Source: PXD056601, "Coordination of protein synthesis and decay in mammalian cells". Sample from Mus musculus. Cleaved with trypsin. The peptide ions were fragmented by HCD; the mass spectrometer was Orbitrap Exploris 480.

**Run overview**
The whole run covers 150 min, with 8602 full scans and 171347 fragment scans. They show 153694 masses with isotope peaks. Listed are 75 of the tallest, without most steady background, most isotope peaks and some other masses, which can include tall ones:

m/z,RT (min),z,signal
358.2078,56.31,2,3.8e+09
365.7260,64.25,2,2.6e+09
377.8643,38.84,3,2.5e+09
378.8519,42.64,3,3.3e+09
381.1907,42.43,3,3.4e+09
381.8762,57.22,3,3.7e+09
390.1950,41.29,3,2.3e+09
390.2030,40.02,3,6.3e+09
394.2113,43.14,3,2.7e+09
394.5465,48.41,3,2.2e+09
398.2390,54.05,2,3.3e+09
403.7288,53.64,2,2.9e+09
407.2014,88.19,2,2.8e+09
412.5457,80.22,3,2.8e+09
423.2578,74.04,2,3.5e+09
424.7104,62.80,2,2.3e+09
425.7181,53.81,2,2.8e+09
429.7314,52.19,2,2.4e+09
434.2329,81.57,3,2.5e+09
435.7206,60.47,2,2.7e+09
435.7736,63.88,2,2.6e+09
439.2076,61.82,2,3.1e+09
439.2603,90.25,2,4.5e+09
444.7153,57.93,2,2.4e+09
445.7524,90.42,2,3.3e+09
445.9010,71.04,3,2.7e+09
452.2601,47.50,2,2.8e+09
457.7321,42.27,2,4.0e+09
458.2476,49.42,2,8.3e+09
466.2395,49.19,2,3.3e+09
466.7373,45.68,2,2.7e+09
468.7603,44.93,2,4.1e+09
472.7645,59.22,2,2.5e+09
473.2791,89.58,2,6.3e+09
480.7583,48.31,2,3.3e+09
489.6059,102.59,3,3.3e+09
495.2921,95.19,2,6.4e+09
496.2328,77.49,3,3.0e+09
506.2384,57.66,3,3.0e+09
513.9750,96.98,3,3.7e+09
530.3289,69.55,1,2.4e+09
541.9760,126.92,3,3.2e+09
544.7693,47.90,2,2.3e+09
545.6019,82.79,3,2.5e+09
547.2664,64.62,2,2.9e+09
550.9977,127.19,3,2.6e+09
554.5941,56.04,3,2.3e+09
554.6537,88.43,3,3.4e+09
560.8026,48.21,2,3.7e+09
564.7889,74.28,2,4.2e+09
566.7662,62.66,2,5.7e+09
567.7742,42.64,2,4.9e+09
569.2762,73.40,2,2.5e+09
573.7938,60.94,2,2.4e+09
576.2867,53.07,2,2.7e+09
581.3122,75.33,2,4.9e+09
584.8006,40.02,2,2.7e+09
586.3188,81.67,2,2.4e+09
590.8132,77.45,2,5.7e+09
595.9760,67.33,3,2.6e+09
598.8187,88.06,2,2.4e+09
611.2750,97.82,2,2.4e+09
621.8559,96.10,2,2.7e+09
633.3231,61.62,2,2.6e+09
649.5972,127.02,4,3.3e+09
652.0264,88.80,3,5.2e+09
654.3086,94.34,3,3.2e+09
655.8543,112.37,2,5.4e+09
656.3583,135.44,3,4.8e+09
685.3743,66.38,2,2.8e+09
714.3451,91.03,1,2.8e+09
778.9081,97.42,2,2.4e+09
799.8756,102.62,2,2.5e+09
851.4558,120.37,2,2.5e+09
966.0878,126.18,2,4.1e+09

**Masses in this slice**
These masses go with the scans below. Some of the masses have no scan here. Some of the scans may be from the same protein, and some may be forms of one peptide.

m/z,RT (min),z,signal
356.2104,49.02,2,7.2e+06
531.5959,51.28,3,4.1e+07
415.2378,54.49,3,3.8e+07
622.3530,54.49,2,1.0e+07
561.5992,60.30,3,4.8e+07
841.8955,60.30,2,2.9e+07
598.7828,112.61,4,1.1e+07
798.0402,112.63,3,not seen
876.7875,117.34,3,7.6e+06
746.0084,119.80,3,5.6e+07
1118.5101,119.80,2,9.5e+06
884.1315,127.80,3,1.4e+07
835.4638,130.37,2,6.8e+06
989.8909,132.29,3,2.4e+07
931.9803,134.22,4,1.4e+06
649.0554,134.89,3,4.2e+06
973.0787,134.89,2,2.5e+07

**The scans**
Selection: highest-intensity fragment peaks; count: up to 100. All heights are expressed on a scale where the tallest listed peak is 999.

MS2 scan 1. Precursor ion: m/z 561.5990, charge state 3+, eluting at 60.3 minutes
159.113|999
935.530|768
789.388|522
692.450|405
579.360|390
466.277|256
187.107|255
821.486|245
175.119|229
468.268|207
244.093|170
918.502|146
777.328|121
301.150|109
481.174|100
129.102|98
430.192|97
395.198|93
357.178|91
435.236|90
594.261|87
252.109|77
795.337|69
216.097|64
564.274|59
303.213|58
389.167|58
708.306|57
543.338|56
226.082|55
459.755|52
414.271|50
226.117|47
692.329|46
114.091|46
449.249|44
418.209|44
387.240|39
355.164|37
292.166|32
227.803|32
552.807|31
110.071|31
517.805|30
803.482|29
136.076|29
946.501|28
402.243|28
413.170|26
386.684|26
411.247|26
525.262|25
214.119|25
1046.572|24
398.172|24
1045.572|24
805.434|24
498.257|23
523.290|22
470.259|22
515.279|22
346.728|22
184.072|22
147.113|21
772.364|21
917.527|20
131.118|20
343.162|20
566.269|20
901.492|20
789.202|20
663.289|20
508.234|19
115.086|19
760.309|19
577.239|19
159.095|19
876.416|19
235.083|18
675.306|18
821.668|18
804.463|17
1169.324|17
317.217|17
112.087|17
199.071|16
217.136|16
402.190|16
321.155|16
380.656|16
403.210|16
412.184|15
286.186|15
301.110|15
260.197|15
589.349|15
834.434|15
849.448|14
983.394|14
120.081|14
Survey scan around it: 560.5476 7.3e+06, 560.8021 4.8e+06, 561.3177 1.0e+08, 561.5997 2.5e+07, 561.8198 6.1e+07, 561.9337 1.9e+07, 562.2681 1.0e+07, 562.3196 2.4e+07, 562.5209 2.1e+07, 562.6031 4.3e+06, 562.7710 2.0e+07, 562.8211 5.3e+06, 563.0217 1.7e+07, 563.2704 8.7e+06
Candidate peptides:
1. NHNDLNSVPQEPYR (0.99)
From: Lysosomal alpha-glucosidase (Gaa, P70699)
Assignments: 175.119 y1, 435.236 y3, 564.274 y4, 692.329 y5, 789.388 y6, 395.198 y6(2+), 252.109 b2, 481.174 b4, 594.261 b5, 708.306 b6, 795.337 b7, 398.172 b7(2+), 321.155 y2-NH3, 418.209 y3-NH3, 675.306 y5-NH3, 772.364 y6-NH3, 386.684 y6-NH3(2+), 235.083 b2-NH3, 577.239 b5-NH3, 777.328 b7-H2O, 389.167 b7-H2O(2+), 566.269 a5, 301.150 int NSV, 343.162 int NDL, 355.164 int PQE, 430.192 int DLNS, 110.071 H immonium, 112.087 R-NH3 immonium, 136.076 Y immonium

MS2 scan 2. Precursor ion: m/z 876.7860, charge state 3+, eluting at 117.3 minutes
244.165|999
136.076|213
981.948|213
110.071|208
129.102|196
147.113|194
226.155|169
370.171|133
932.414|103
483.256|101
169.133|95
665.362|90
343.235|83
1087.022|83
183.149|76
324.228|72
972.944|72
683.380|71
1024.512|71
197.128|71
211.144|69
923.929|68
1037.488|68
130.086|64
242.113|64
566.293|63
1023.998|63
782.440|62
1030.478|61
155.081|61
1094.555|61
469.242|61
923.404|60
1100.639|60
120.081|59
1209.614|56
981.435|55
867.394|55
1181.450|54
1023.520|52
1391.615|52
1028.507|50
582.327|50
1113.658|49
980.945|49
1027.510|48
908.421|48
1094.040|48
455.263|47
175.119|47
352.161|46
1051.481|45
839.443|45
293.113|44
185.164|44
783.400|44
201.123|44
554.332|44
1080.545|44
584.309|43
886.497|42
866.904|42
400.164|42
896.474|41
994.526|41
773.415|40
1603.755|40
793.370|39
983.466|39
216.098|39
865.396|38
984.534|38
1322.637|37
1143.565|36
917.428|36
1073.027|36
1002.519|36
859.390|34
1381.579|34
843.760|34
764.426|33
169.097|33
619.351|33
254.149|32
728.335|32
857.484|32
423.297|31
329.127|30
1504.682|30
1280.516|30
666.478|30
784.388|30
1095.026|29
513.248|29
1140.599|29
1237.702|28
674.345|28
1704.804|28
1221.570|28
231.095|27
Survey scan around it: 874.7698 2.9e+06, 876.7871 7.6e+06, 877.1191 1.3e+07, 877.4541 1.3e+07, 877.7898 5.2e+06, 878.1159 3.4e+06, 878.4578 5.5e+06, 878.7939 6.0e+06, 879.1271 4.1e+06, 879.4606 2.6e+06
Candidate peptides:
1. VPGSQLTVGYMEEHGFTEPILVPK (0.95)
2. PVGSQLTVGYMEEHGFTEPILVPK (0.05)
From: Lysine-specific demethylase PHF2 (Phf2, Q9WTU0)
Assignments (best match): 147.113 y1, 244.165 y2, 343.235 y3, 1100.639 y10, 1237.702 y11, 619.351 y11(2+), 1023.998 y18(2+), 1080.545 y19(2+), 843.760 y23(3+), 197.128 b2, 254.149 b3, 469.242 b5, 582.327 b6, 683.380 b7, 782.440 b8, 1002.519 b10, 793.370 b15(2+), 866.904 b16(2+), 917.428 b17(2+), 981.948 b18(2+), 1030.478 b19(2+), 1087.022 b20(2+), 1143.565 b21(2+), 129.102 y1-H2O, 130.086 y1-NH3, 665.362 b7-H2O, 764.426 b8-H2O, 908.421 b17-H2O(2+), 972.944 b18-H2O(2+), 169.133 a2, 226.155 a3, 554.332 a6, 155.081 int PG, 183.149 int PI-CO, 201.123 int TV, 211.144 int PI, 216.098 int SQ, 242.113 int PGS, 324.228 int PIL, 370.171 int PGSQ, 423.297 int PILV, 483.256 int PGSQL, 110.071 H immonium, 120.081 F immonium, 136.076 Y immonium

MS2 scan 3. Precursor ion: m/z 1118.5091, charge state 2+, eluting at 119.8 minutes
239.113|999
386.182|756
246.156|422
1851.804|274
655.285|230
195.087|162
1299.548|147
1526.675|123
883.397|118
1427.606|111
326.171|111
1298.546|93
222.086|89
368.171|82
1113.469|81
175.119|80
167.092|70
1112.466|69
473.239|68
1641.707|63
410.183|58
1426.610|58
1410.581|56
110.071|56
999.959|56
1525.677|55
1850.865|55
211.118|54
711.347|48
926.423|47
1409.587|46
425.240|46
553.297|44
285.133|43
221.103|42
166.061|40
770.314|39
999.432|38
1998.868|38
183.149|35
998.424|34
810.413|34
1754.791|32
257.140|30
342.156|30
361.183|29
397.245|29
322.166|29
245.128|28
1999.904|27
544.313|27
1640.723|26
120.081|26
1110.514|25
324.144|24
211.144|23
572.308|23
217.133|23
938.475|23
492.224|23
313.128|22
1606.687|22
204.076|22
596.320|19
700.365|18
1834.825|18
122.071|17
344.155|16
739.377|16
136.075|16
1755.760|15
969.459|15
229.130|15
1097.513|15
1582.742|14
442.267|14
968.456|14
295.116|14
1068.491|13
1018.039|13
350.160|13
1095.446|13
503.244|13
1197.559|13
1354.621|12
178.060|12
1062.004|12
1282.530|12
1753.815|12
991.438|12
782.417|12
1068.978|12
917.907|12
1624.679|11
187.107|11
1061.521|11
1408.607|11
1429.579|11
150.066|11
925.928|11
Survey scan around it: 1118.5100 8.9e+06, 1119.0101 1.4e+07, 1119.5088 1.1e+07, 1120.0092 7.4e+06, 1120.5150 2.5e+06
Candidate peptides:
1. THFPLDVQWNDLDYMDAR (0.99)
From: Lysosomal alpha-glucosidase (Gaa, P70699)
Assignments: 175.119 y1, 246.156 y2, 361.183 y3, 492.224 y4, 655.285 y5, 770.314 y6, 883.397 y7, 998.424 y8, 1112.466 y9, 1298.546 y10, 1426.610 y11, 1525.677 y12, 1640.723 y13, 925.928 y15(2+), 239.113 b2, 386.182 b3, 596.320 b5, 711.347 b6, 810.413 b7, 938.475 b8, 229.130 y2-NH3, 344.155 y3-NH3, 1095.446 y9-NH3, 1408.607 y11-H2O, 1409.587 y11-NH3, 221.103 b2-H2O, 368.171 b3-H2O, 211.118 a2, 782.417 a7, 183.149 int PL-CO, 211.144 int PL, 217.133 int FP-CO, 245.128 int FP, 257.140 int HF-CO, 285.133 int HF, 326.171 int PLD, 425.240 int PLDV, 473.239 int FPLD, 553.297 int PLDVQ, 739.377 int PLDVQW, 110.071 H immonium, 120.081 F immonium, 136.075 Y immonium, 999.432 y8 M+1, 1113.469 y9 M+1, 1299.548 y10 M+1, 1410.581 y11-NH3 M+1

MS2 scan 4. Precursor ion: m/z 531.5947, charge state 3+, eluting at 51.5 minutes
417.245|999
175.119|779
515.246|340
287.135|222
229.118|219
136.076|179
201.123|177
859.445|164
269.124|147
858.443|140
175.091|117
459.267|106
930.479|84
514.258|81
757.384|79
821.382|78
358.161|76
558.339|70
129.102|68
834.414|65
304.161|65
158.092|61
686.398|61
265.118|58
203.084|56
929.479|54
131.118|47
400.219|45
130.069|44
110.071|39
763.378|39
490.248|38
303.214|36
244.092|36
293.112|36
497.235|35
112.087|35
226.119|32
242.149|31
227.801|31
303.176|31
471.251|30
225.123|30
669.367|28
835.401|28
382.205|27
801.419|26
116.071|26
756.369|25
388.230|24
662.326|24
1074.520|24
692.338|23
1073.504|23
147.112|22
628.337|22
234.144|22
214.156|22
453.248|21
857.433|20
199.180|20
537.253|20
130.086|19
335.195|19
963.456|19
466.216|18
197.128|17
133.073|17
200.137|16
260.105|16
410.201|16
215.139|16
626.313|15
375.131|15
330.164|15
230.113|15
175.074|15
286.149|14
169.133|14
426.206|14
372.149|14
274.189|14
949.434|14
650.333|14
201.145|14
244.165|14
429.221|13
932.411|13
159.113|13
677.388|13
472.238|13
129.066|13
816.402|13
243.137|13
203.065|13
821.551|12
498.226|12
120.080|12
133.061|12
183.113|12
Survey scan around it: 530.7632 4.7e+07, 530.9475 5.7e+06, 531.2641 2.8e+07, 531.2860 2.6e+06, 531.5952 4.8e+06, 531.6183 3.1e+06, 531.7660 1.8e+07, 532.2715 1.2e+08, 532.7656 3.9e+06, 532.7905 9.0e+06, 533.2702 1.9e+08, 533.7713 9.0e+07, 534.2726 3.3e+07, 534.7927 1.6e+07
Candidate peptides: unidentified

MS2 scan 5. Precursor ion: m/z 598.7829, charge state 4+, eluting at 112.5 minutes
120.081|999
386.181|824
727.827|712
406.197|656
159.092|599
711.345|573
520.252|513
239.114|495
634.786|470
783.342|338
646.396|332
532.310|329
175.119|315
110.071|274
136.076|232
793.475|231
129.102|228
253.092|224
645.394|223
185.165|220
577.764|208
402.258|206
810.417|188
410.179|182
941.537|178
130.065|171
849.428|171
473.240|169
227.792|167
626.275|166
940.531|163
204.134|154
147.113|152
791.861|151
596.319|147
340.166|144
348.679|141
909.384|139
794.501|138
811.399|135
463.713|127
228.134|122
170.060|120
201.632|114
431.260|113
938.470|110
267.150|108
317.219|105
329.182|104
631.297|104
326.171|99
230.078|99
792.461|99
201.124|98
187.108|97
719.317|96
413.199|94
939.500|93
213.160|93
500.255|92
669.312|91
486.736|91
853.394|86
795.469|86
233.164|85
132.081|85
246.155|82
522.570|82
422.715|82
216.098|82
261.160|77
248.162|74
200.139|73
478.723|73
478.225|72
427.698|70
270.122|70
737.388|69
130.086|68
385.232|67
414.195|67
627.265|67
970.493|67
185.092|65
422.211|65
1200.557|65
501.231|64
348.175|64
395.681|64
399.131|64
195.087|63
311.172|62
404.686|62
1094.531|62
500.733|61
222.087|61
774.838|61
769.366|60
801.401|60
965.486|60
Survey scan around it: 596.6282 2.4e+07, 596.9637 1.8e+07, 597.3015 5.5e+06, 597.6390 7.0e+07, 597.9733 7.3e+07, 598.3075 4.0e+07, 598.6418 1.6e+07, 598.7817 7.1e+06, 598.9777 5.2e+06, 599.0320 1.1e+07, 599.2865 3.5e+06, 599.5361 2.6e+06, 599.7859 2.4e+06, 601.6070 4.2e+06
Relative to scan 3, this peptide measures about 156.10 Da heavier. Shared peaks include that scan's b2, b3, b5, b6, b7, b8 and y1. Shifted by that mass: scan 3's y2 to 402.258 (y3 here).
Candidate peptides:
1. THFPLDVQWNDLDYMDARR (0.99)
From: Lysosomal alpha-glucosidase (Gaa, P70699)
Assignments: 175.119 y1, 402.258 y3, 201.632 y3(2+), 406.197 y6(2+), 463.713 y7(2+), 520.252 y8(2+), 577.764 y9(2+), 634.786 y10(2+), 727.827 y11(2+), 791.861 y12(2+), 239.114 b2, 386.181 b3, 596.319 b5, 711.345 b6, 810.417 b7, 938.470 b8, 385.232 y3-NH3, 500.255 y4-NH3, 631.297 y5-NH3, 909.384 y7-NH3, 626.275 y10-NH3(2+), 719.317 y11-NH3(2+), 783.342 y12-NH3(2+), 200.139 int VQ-CO, 228.134 int VQ, 230.078 int ND, 326.171 int PLD, 473.240 int FPLD, 110.071 H immonium, 120.081 F immonium, 136.076 Y immonium, 159.092 W immonium
Likely interfering peptide: DHKDNLEFFLTNLGK (3+, m/z 597.64): 147.113 y1, 204.134 y2, 253.092 b2, 317.219 y3, 431.260 y4, 532.310 y5, 645.394 y6, 792.461 y7

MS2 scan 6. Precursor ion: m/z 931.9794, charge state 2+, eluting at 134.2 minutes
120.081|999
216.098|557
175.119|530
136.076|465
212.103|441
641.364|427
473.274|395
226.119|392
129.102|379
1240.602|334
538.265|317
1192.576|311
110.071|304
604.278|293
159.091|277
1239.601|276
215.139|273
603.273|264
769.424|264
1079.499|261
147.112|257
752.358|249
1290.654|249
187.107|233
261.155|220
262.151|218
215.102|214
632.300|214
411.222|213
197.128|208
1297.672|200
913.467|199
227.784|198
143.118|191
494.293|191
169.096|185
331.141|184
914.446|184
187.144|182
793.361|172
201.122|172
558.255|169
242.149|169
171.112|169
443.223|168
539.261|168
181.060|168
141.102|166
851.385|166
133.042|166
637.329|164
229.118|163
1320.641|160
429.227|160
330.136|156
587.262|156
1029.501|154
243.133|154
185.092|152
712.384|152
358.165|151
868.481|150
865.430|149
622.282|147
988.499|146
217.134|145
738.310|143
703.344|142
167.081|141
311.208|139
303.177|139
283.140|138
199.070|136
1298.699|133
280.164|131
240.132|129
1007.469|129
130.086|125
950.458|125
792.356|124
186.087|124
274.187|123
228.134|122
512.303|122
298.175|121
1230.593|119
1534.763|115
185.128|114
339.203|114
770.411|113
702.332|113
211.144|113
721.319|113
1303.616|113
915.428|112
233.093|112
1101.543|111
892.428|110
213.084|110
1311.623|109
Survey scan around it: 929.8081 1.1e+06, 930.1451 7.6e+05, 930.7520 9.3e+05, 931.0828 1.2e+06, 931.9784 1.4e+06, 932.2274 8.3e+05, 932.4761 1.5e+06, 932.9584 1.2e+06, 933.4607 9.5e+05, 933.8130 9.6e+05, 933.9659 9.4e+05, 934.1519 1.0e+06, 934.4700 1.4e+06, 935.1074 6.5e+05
Candidate peptides:
1. DVLTLQLEVLMETDSR with an M+1 precursor (0.90)
From: Lysosomal alpha-glucosidase (Gaa, P70699)
Assignments: 175.119 y1, 262.151 y2, 738.310 y6, 851.385 y7, 950.458 y8, 1079.499 y9, 1192.576 y10, 1320.641 y11, 1534.763 y13, 215.102 b2, 429.227 b4, 1303.616 y11-NH3, 411.222 b4-H2O, 187.107 a2

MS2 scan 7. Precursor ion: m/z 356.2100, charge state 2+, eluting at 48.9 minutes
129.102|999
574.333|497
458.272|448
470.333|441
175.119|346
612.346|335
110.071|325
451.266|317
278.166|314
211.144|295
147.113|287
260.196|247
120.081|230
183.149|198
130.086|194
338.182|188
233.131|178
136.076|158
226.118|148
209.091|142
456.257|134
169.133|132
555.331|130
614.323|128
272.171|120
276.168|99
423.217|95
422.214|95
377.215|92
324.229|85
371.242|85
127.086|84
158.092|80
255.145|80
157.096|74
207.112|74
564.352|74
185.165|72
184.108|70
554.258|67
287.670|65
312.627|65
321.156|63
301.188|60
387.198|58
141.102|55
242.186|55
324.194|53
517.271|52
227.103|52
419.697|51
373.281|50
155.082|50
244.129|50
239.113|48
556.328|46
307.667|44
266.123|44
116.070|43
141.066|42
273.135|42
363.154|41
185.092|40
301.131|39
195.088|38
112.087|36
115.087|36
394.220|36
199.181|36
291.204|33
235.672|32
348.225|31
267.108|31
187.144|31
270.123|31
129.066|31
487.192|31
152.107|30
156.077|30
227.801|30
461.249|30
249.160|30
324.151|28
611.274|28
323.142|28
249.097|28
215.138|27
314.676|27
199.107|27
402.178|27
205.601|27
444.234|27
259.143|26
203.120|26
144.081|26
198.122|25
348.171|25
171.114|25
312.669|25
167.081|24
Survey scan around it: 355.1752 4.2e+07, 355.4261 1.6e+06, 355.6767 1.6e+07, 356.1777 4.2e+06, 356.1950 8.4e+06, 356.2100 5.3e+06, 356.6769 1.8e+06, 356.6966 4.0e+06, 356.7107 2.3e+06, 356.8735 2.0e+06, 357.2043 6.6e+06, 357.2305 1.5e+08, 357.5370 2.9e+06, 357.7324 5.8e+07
Candidate peptides:
1. VGPSVPR (0.99)
From: Lysine-specific demethylase PHF2 (Phf2, Q9WTU0)
Assignments: 175.119 y1, 272.171 y2, 371.242 y3, 458.272 y4, 278.166 y5(2+), 612.346 y6, 157.096 b2, 158.092 y1-NH3, 255.145 y2-NH3, 129.102 a2, 112.087 R-NH3 immonium

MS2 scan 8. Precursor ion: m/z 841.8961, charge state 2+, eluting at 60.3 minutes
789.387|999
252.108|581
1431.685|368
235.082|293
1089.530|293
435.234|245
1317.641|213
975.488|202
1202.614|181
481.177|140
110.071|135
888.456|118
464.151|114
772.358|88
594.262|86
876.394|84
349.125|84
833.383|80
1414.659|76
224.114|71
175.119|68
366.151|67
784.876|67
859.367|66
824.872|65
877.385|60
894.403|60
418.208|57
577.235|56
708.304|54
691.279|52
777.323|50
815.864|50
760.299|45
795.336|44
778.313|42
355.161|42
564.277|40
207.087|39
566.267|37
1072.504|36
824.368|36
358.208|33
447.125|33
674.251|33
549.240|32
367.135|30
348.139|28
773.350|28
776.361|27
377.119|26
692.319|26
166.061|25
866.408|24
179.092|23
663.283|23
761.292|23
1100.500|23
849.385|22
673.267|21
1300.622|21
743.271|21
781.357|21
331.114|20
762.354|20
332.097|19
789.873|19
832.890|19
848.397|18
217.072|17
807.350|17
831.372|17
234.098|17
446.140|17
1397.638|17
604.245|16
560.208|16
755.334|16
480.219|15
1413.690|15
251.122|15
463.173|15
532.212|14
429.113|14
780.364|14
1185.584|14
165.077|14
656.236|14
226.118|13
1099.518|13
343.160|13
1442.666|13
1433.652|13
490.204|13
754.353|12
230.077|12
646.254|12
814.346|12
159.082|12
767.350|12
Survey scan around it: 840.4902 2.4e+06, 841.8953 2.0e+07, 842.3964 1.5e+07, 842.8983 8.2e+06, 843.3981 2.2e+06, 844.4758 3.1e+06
Same neutral mass as scan 1, in a different charge state and at about the same time. Shared peaks include scan 1's b4, b5, b6, b7, y1, y3, y4 and y6.
Candidate peptides:
1. NHNDLNSVPQEPYR (0.99)
From: Lysosomal alpha-glucosidase (Gaa, P70699)
Assignments: 175.119 y1, 435.234 y3, 564.277 y4, 789.387 y6, 888.456 y7, 975.488 y8, 1089.530 y9, 1202.614 y10, 1317.641 y11, 1431.685 y12, 784.876 y13(2+), 252.108 b2, 366.151 b3, 481.177 b4, 594.262 b5, 708.304 b6, 795.336 b7, 894.403 b8, 418.208 y3-NH3, 772.358 y6-NH3, 1072.504 y9-NH3, 1185.584 y10-NH3, 1300.622 y11-NH3, 1414.659 y12-NH3, 776.361 y13-NH3(2+), 234.098 b2-H2O, 235.082 b2-NH3, 348.139 b3-H2O, 349.125 b3-NH3, 464.151 b4-NH3, 577.235 b5-NH3, 691.279 b6-NH3, 777.323 b7-H2O, 778.313 b7-NH3, 876.394 b8-H2O, 877.385 b8-NH3, 224.114 a2, 566.267 a5, 866.408 a8, 832.890 p-H2O(2+), 833.383 p-NH3(2+), 226.118 int PQ, 230.077 int ND, 343.160 int NDL, 355.161 int PQE, 367.135 int HND, 480.219 int HNDL, 110.071 H immonium

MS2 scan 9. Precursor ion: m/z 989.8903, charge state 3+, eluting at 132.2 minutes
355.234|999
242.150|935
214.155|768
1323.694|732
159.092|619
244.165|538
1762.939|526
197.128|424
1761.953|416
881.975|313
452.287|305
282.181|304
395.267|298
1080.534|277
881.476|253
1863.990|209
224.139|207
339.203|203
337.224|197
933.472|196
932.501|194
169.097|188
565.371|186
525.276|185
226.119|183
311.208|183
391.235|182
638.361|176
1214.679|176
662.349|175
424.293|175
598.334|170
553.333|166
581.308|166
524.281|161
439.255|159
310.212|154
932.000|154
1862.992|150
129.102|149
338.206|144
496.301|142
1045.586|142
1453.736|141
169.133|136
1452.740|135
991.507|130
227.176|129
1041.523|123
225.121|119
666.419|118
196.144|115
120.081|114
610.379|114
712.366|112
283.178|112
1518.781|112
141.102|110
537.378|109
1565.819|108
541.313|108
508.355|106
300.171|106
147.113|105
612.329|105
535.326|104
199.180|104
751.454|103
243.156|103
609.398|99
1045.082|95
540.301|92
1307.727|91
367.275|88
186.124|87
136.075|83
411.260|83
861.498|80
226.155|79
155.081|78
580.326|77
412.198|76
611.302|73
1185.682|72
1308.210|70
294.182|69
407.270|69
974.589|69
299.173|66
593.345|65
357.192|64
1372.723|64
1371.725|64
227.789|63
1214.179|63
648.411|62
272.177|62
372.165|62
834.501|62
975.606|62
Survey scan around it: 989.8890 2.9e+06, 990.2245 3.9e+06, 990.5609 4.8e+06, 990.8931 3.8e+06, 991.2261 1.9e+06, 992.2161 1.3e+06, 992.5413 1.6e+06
Candidate peptides:
1. QLLWGPALLITPVLEPGKTEVTGYFPK (0.99)
From: Lysosomal alpha-glucosidase (Gaa, P70699)
Assignments: 147.113 y1, 244.165 y2, 391.235 y3, 712.366 y6, 1041.523 y9, 1323.694 y12, 662.349 y12(2+), 1452.740 y13, 1565.819 y14, 1761.953 y16, 881.476 y16(2+), 1862.992 y17, 932.000 y17(2+), 1045.082 y19(2+), 1214.179 y23(2+), 242.150 b2, 355.234 b3, 541.313 b4, 598.334 b5, 129.102 y1-H2O, 226.155 y2-H2O, 224.139 b2-H2O, 225.121 b2-NH3, 337.224 b3-H2O, 338.206 b3-NH3, 524.281 b4-NH3, 580.326 b5-H2O, 581.308 b5-NH3, 861.498 b8-H2O, 974.589 b9-H2O, 214.155 a2, 141.102 int PA-CO, 155.081 int GP, 169.097 int PA, 169.133 int PV-CO, 186.124 int GK, 197.128 int PV, 199.180 int LL-CO, 226.119 int GPA, 227.176 int LL, 272.177 int LW-CO, 282.181 int PAL, 283.178 int PGK, 300.171 int LW, 310.212 int PVL, 339.203 int GPAL, 357.192 int LWG, 395.267 int PALL, 411.260 int ITPV, 412.198 int WGPA, 439.255 int PVLE, 609.398 int PALLIT, 120.081 F immonium, 136.075 Y immonium, 159.092 W immonium, 881.975 y16(2+) M+1, 932.501 y17(2+) M+1, 1045.586 y19(2+) M+1, 1214.679 y23(2+) M+1, 1453.736 y13 M+1, 1863.990 y17 M+1

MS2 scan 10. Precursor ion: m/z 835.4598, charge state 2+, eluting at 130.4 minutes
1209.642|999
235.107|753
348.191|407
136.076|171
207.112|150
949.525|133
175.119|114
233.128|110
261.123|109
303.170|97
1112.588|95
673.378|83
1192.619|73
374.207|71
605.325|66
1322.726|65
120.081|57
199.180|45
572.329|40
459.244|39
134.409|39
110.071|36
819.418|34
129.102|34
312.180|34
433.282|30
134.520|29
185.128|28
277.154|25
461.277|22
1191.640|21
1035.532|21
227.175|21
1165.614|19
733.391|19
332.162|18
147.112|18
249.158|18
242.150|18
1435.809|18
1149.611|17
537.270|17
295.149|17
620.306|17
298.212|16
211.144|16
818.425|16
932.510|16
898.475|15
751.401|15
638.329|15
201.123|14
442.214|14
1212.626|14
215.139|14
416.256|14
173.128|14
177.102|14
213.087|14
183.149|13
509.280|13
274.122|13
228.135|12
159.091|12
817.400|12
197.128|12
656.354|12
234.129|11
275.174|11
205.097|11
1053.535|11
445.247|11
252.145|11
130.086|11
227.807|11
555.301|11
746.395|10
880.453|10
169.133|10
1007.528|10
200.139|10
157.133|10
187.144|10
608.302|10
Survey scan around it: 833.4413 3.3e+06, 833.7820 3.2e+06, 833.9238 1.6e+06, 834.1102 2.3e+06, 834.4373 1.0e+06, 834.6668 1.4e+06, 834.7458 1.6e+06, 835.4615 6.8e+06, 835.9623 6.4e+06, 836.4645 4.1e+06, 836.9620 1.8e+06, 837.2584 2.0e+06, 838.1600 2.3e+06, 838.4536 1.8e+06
Candidate peptides:
1. YALLPYLYTLFHR (0.99)
From: Lysosomal alpha-glucosidase (Gaa, P70699)
Assignments: 175.119 y1, 312.180 y2, 459.244 y3, 572.329 y4, 673.378 y5, 949.525 y7, 1112.588 y8, 1209.642 y9, 605.325 y9(2+), 1322.726 y10, 1435.809 y11, 235.107 b2, 348.191 b3, 461.277 b4, 295.149 y2-NH3, 555.301 y4-NH3, 656.354 y5-NH3, 818.425 y6-H2O, 819.418 y6-NH3, 1191.640 y9-H2O, 1192.619 y9-NH3, 207.112 a2, 433.282 a4, 157.133 int AL-CO, 183.149 int LP-CO, 185.128 int AL, 187.144 int TL-CO, 197.128 int TL-H2O, 199.180 int LL-CO, 211.144 int LP, 215.139 int TL, 227.175 int LL, 233.128 int PY-CO, 249.158 int YL-CO, 261.123 int PY, 277.154 int YL, 298.212 int ALL, 374.207 int LPY, 537.270 int PYLY, 751.401 int PYLYTL, 110.071 H immonium, 120.081 F immonium, 136.076 Y immonium

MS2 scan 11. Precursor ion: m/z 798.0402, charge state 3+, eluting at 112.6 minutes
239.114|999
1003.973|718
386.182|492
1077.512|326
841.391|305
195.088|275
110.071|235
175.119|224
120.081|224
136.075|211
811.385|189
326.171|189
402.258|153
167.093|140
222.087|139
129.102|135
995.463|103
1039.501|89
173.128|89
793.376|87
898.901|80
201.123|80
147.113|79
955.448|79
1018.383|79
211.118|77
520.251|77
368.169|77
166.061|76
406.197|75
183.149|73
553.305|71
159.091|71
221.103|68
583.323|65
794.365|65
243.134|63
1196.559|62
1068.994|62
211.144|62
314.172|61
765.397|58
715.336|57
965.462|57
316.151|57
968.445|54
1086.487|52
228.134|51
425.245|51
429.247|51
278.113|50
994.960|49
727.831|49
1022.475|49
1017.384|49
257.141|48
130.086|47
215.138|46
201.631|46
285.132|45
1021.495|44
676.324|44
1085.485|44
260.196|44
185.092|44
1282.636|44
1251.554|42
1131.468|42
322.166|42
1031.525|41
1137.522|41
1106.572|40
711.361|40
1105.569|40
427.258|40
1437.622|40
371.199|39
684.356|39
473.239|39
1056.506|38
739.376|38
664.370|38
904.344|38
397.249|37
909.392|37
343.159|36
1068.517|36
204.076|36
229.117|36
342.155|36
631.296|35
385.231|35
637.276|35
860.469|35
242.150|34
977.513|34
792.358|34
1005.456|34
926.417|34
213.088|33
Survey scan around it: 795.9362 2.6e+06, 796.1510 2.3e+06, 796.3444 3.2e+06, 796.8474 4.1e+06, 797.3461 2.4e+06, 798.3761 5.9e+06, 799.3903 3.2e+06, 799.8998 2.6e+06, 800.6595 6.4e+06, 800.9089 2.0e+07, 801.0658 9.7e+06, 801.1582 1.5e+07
The same neutral mass as scan 5, in a different charge state and at about the same time. Recurring here: that scan's b2, b3, y1, y3, y3(2+), y6(2+), y8(2+) and y11(2+).
Candidate peptides:
1. THFPLDVQWNDLDYMDARR (0.99)
From: Lysosomal alpha-glucosidase (Gaa, P70699)
Assignments: 175.119 y1, 402.258 y3, 201.631 y3(2+), 811.385 y6, 406.197 y6(2+), 926.417 y7, 1039.501 y8, 520.251 y8(2+), 727.831 y11(2+), 841.391 y13(2+), 898.901 y14(2+), 955.448 y15(2+), 1003.973 y16(2+), 1077.512 y17(2+), 239.114 b2, 386.182 b3, 385.231 y3-NH3, 631.296 y5-NH3, 316.151 y5-NH3(2+), 793.376 y6-H2O, 794.365 y6-NH3, 909.392 y7-NH3, 1021.495 y8-H2O, 1022.475 y8-NH3, 1251.554 y10-NH3, 1437.622 y11-NH3, 994.960 y16-H2O(2+), 995.463 y16-NH3(2+), 1068.994 y17-NH3(2+), 1137.522 y18-NH3(2+), 221.103 b2-H2O, 368.169 b3-H2O, 211.118 a2, 792.358 p-NH3(3+), 1196.559 p(2+), 183.149 int PL-CO, 201.123 int LD-CO, 211.144 int PL, 228.134 int VQ, 229.117 int LD, 257.141 int HF-CO, 285.132 int HF, 326.171 int PLD, 343.159 int DVQ, 473.239 int FPLD, 739.376 int PLDVQW, 110.071 H immonium, 120.081 F immonium, 136.075 Y immonium, 159.091 W immonium

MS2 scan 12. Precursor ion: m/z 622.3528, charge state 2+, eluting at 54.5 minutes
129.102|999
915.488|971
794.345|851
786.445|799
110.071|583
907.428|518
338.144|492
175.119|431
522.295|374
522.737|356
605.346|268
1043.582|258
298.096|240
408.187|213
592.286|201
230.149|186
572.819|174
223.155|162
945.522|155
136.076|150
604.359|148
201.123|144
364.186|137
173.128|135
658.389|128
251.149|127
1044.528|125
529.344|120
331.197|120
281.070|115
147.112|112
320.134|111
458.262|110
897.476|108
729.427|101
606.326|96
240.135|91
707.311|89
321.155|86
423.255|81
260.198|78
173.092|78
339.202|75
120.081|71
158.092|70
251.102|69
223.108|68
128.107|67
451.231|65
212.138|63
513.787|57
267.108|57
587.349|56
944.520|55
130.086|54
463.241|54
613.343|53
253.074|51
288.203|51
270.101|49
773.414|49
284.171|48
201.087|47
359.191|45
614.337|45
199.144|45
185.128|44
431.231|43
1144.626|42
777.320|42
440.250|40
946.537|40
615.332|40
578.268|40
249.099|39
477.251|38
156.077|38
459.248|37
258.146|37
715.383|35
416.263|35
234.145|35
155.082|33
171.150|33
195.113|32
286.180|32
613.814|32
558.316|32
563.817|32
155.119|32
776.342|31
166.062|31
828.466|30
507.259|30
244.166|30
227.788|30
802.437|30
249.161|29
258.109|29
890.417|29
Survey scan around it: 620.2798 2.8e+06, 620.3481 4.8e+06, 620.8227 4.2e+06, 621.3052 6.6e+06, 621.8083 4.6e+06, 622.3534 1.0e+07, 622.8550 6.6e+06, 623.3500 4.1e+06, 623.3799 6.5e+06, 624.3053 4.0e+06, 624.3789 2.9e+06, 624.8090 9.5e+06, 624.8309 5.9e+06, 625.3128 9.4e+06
Candidate peptides:
1. VTKEGAELQLR (0.99)
From: Lysosomal alpha-glucosidase (Gaa, P70699)
Assignments: 175.119 y1, 288.203 y2, 416.263 y3, 529.344 y4, 658.389 y5, 729.427 y6, 786.445 y7, 915.488 y8, 1043.582 y9, 522.295 y9(2+), 1144.626 y10, 572.819 y10(2+), 201.123 b2, 458.262 b4, 258.146 b5(2+), 158.092 y1-NH3, 897.476 y8-H2O, 513.787 y9-NH3(2+), 563.817 y10-H2O(2+), 440.250 b4-H2O, 173.128 a2, 613.343 p-H2O(2+), 258.109 int EGA, 359.191 int TKE

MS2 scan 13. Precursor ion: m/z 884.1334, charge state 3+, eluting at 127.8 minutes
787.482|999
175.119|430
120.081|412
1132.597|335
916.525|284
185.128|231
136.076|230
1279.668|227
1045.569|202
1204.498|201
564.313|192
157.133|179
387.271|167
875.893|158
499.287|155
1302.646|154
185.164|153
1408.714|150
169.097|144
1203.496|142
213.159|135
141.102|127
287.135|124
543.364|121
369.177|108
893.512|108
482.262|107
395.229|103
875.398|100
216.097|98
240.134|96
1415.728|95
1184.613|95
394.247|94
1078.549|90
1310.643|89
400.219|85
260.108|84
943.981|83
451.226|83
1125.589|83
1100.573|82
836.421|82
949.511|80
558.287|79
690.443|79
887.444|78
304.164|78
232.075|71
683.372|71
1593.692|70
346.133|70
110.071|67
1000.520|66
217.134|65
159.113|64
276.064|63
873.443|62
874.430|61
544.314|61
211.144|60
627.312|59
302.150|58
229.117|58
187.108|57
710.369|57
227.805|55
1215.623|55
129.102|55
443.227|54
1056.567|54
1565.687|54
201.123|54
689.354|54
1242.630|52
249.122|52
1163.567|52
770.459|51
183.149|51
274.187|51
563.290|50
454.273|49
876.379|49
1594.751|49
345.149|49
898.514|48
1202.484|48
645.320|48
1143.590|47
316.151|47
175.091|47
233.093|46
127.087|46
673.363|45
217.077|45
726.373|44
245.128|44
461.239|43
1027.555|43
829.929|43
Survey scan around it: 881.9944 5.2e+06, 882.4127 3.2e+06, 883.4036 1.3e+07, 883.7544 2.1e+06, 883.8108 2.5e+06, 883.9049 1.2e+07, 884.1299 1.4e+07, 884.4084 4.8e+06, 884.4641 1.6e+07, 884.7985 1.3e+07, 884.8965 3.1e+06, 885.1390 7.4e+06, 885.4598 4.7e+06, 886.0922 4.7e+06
Candidate peptides:
1. VLSQAPSPLYSVEFSEEPFGVIVR (0.99)
From: Lysosomal alpha-glucosidase (Gaa, P70699)
Assignments: 175.119 y1, 274.187 y2, 387.271 y3, 543.364 y5, 787.482 y7, 394.247 y7(2+), 916.525 y8, 1045.569 y9, 1132.597 y10, 1279.668 y11, 1408.714 y12, 213.159 b2, 499.287 b5, 683.372 b7, 893.512 b9, 1056.567 b10, 770.459 y7-NH3, 898.514 y8-H2O, 1027.555 y9-H2O, 558.287 y10-NH3(2+), 482.262 b5-NH3, 1125.589 b11-H2O, 185.164 a2, 141.102 int AP-CO, 159.113 int SV-CO, 169.097 int AP, 183.149 int PL-CO, 187.108 int SV, 201.123 int LS, 211.144 int PL, 216.097 int SQ, 217.134 int PF-CO, 229.117 int VE, 245.128 int PF, 287.135 int SQA, 302.150 int PFG, 304.164 int FGV, 316.151 int SVE, 395.229 int PSPL, 400.219 int LSQA, 461.239 int SPLY, 645.320 int PSPLYS, 689.354 int PLYSVE, 120.081 F immonium, 136.076 Y immonium

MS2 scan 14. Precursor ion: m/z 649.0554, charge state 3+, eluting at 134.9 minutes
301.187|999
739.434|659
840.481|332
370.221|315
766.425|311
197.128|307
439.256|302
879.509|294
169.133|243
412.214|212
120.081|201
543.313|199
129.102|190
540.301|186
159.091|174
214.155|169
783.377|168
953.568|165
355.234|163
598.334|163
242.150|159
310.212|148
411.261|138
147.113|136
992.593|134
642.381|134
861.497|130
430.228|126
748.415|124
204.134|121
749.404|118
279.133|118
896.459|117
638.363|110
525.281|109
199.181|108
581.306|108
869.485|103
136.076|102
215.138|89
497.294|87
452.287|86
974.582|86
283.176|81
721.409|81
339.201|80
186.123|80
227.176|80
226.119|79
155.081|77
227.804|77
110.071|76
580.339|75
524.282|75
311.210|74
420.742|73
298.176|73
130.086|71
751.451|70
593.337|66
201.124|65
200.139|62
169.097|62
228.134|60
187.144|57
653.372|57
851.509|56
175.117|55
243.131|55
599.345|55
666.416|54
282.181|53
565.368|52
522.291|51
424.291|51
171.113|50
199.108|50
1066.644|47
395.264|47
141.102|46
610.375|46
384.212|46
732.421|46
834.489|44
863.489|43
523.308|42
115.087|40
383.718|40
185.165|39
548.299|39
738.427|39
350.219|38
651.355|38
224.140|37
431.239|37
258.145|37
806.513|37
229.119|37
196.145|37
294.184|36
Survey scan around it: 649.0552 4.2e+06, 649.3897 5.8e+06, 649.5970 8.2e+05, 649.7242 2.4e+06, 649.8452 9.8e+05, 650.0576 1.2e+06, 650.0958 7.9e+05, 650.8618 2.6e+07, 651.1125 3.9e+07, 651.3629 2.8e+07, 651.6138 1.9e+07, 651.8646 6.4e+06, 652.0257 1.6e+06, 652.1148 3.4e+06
Against scan 9, the neutral mass is about 1022.50 Da lighter. Recurring here: that scan's b2, b3, b5 and y1. Shifted by that mass, divided by the ion's charge: that scan's y12 to 301.187 (y3 here), y13 to 430.228 (y4 here), y14 to 543.313 (y5 here), y16 to 739.434 (y7 here), y16(2+) to 370.221 (y7(2+) here).
Candidate peptides:
1. QLLWGPALLITPVLEPGK (0.99)
From: Lysosomal alpha-glucosidase (Gaa, P70699)
Assignments: 147.113 y1, 204.134 y2, 301.187 y3, 430.228 y4, 543.313 y5, 642.381 y6, 739.434 y7, 370.221 y7(2+), 840.481 y8, 420.742 y8(2+), 953.568 y9, 1066.644 y10, 242.150 b2, 355.234 b3, 598.334 b5, 766.425 b7, 879.509 b8, 992.593 b9, 129.102 y1-H2O, 130.086 y1-NH3, 186.123 y2-H2O, 283.176 y3-H2O, 412.214 y4-H2O, 224.140 b2-H2O, 523.308 b4-H2O, 524.282 b4-NH3, 581.306 b5-NH3, 748.415 b7-H2O, 749.404 b7-NH3, 861.497 b8-H2O, 974.582 b9-H2O, 214.155 a2, 738.427 a7, 851.509 a8, 141.102 int PA-CO, 155.081 int GP, 169.097 int PA, 169.133 int PV-CO, 171.113 int TP-CO, 187.144 int IT-CO, 197.128 int PV, 199.108 int TP, 199.181 int LL-CO, 215.138 int IT, 226.119 int GPA, 227.176 int LL, 282.181 int PAL, 298.176 int TPV, 310.212 int PVL, 339.201 int GPAL, 395.264 int PALL, 411.261 int ITPV, 439.256 int PVLE, 159.091 W immonium
Likely interfering peptide: VIHDNFGIVEGLMTTVHAITATQK (4+, m/z 649.59): 350.219 b3, 732.421 y7, 783.377 b7, 869.485 y8, 896.459 b8

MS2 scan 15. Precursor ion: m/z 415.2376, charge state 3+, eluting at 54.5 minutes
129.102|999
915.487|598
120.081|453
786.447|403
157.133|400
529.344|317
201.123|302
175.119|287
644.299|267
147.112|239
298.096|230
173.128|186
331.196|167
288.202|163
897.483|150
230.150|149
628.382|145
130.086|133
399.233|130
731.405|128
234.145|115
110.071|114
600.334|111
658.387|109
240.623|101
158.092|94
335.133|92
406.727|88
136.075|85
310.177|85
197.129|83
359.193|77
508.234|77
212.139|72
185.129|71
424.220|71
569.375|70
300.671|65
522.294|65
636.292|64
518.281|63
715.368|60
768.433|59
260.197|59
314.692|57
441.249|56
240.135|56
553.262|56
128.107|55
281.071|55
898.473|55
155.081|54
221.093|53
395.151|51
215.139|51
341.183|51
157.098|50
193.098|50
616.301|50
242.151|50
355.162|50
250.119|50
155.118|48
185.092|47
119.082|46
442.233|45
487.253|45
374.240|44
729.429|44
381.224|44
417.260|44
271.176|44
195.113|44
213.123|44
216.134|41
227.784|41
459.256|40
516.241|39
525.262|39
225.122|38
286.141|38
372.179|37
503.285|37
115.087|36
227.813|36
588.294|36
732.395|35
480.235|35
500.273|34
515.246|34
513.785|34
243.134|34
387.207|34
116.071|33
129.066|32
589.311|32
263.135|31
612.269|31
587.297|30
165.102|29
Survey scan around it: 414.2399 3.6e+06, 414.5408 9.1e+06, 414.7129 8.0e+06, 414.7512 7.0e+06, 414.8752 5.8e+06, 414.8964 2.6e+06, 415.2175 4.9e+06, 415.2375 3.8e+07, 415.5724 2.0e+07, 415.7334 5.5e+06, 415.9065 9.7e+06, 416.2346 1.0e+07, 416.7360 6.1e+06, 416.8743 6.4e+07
The same neutral mass as scan 12, in a different charge state and at about the same time. Recurring here: that scan's y1, y2, y4, y5, y6, y7, y8 and y9(2+).
Candidate peptides:
1. VTKEGAELQLR (0.99)
From: Lysosomal alpha-glucosidase (Gaa, P70699)
Assignments: 175.119 y1, 288.202 y2, 529.344 y4, 658.387 y5, 729.429 y6, 786.447 y7, 915.487 y8, 522.294 y9(2+), 201.123 b2, 715.368 b7, 158.092 y1-NH3, 271.176 y2-NH3, 399.233 y3-NH3, 768.433 y7-H2O, 897.483 y8-H2O, 898.473 y8-NH3, 513.785 y9-NH3(2+), 173.128 a2, 341.183 int TKE-H2O, 359.193 int TKE

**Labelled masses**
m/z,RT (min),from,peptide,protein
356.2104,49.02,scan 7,VGPSVPR,Phf2
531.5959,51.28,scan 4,no label,-
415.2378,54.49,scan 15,VTKEGAELQLR,Gaa
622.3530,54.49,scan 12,VTKEGAELQLR,Gaa
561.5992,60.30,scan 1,NHNDLNSVPQEPYR,Gaa
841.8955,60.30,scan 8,NHNDLNSVPQEPYR,Gaa
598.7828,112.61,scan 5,THFPLDVQWNDLDYMDARR,Gaa
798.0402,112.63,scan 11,THFPLDVQWNDLDYMDARR,Gaa
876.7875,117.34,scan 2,VPGSQLTVGYMEEHGFTEPILVPK,Phf2
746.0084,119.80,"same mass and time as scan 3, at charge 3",THFPLDVQWNDLDYMDAR,Gaa
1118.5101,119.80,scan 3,THFPLDVQWNDLDYMDAR,Gaa
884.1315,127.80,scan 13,VLSQAPSPLYSVEFSEEPFGVIVR,Gaa
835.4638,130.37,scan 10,YALLPYLYTLFHR,Gaa
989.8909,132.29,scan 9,QLLWGPALLITPVLEPGKTEVTGYFPK,Gaa
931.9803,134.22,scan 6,DVLTLQLEVLMETDSR with an M+1 precursor,Gaa
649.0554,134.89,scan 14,QLLWGPALLITPVLEPGK,Gaa
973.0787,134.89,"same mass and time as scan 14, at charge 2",QLLWGPALLITPVLEPGK,Gaa

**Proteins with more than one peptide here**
- Scans 1, 3, 5, 6, 8, 9, 10, 11, 12, 13, 14 and 15: 9 peptides of Lysosomal alpha-glucosidase (Gaa, P70699). These scans cover residues 163-178, 200-223, 394-412, 673-686, 703-715, 743-769 and 893-903 of its 953 residues.
- Scans 2 and 7: 2 peptides of Lysine-specific demethylase PHF2 (Phf2, Q9WTU0). These scans cover residues 108-131 and 904-910 of its 1096 residues.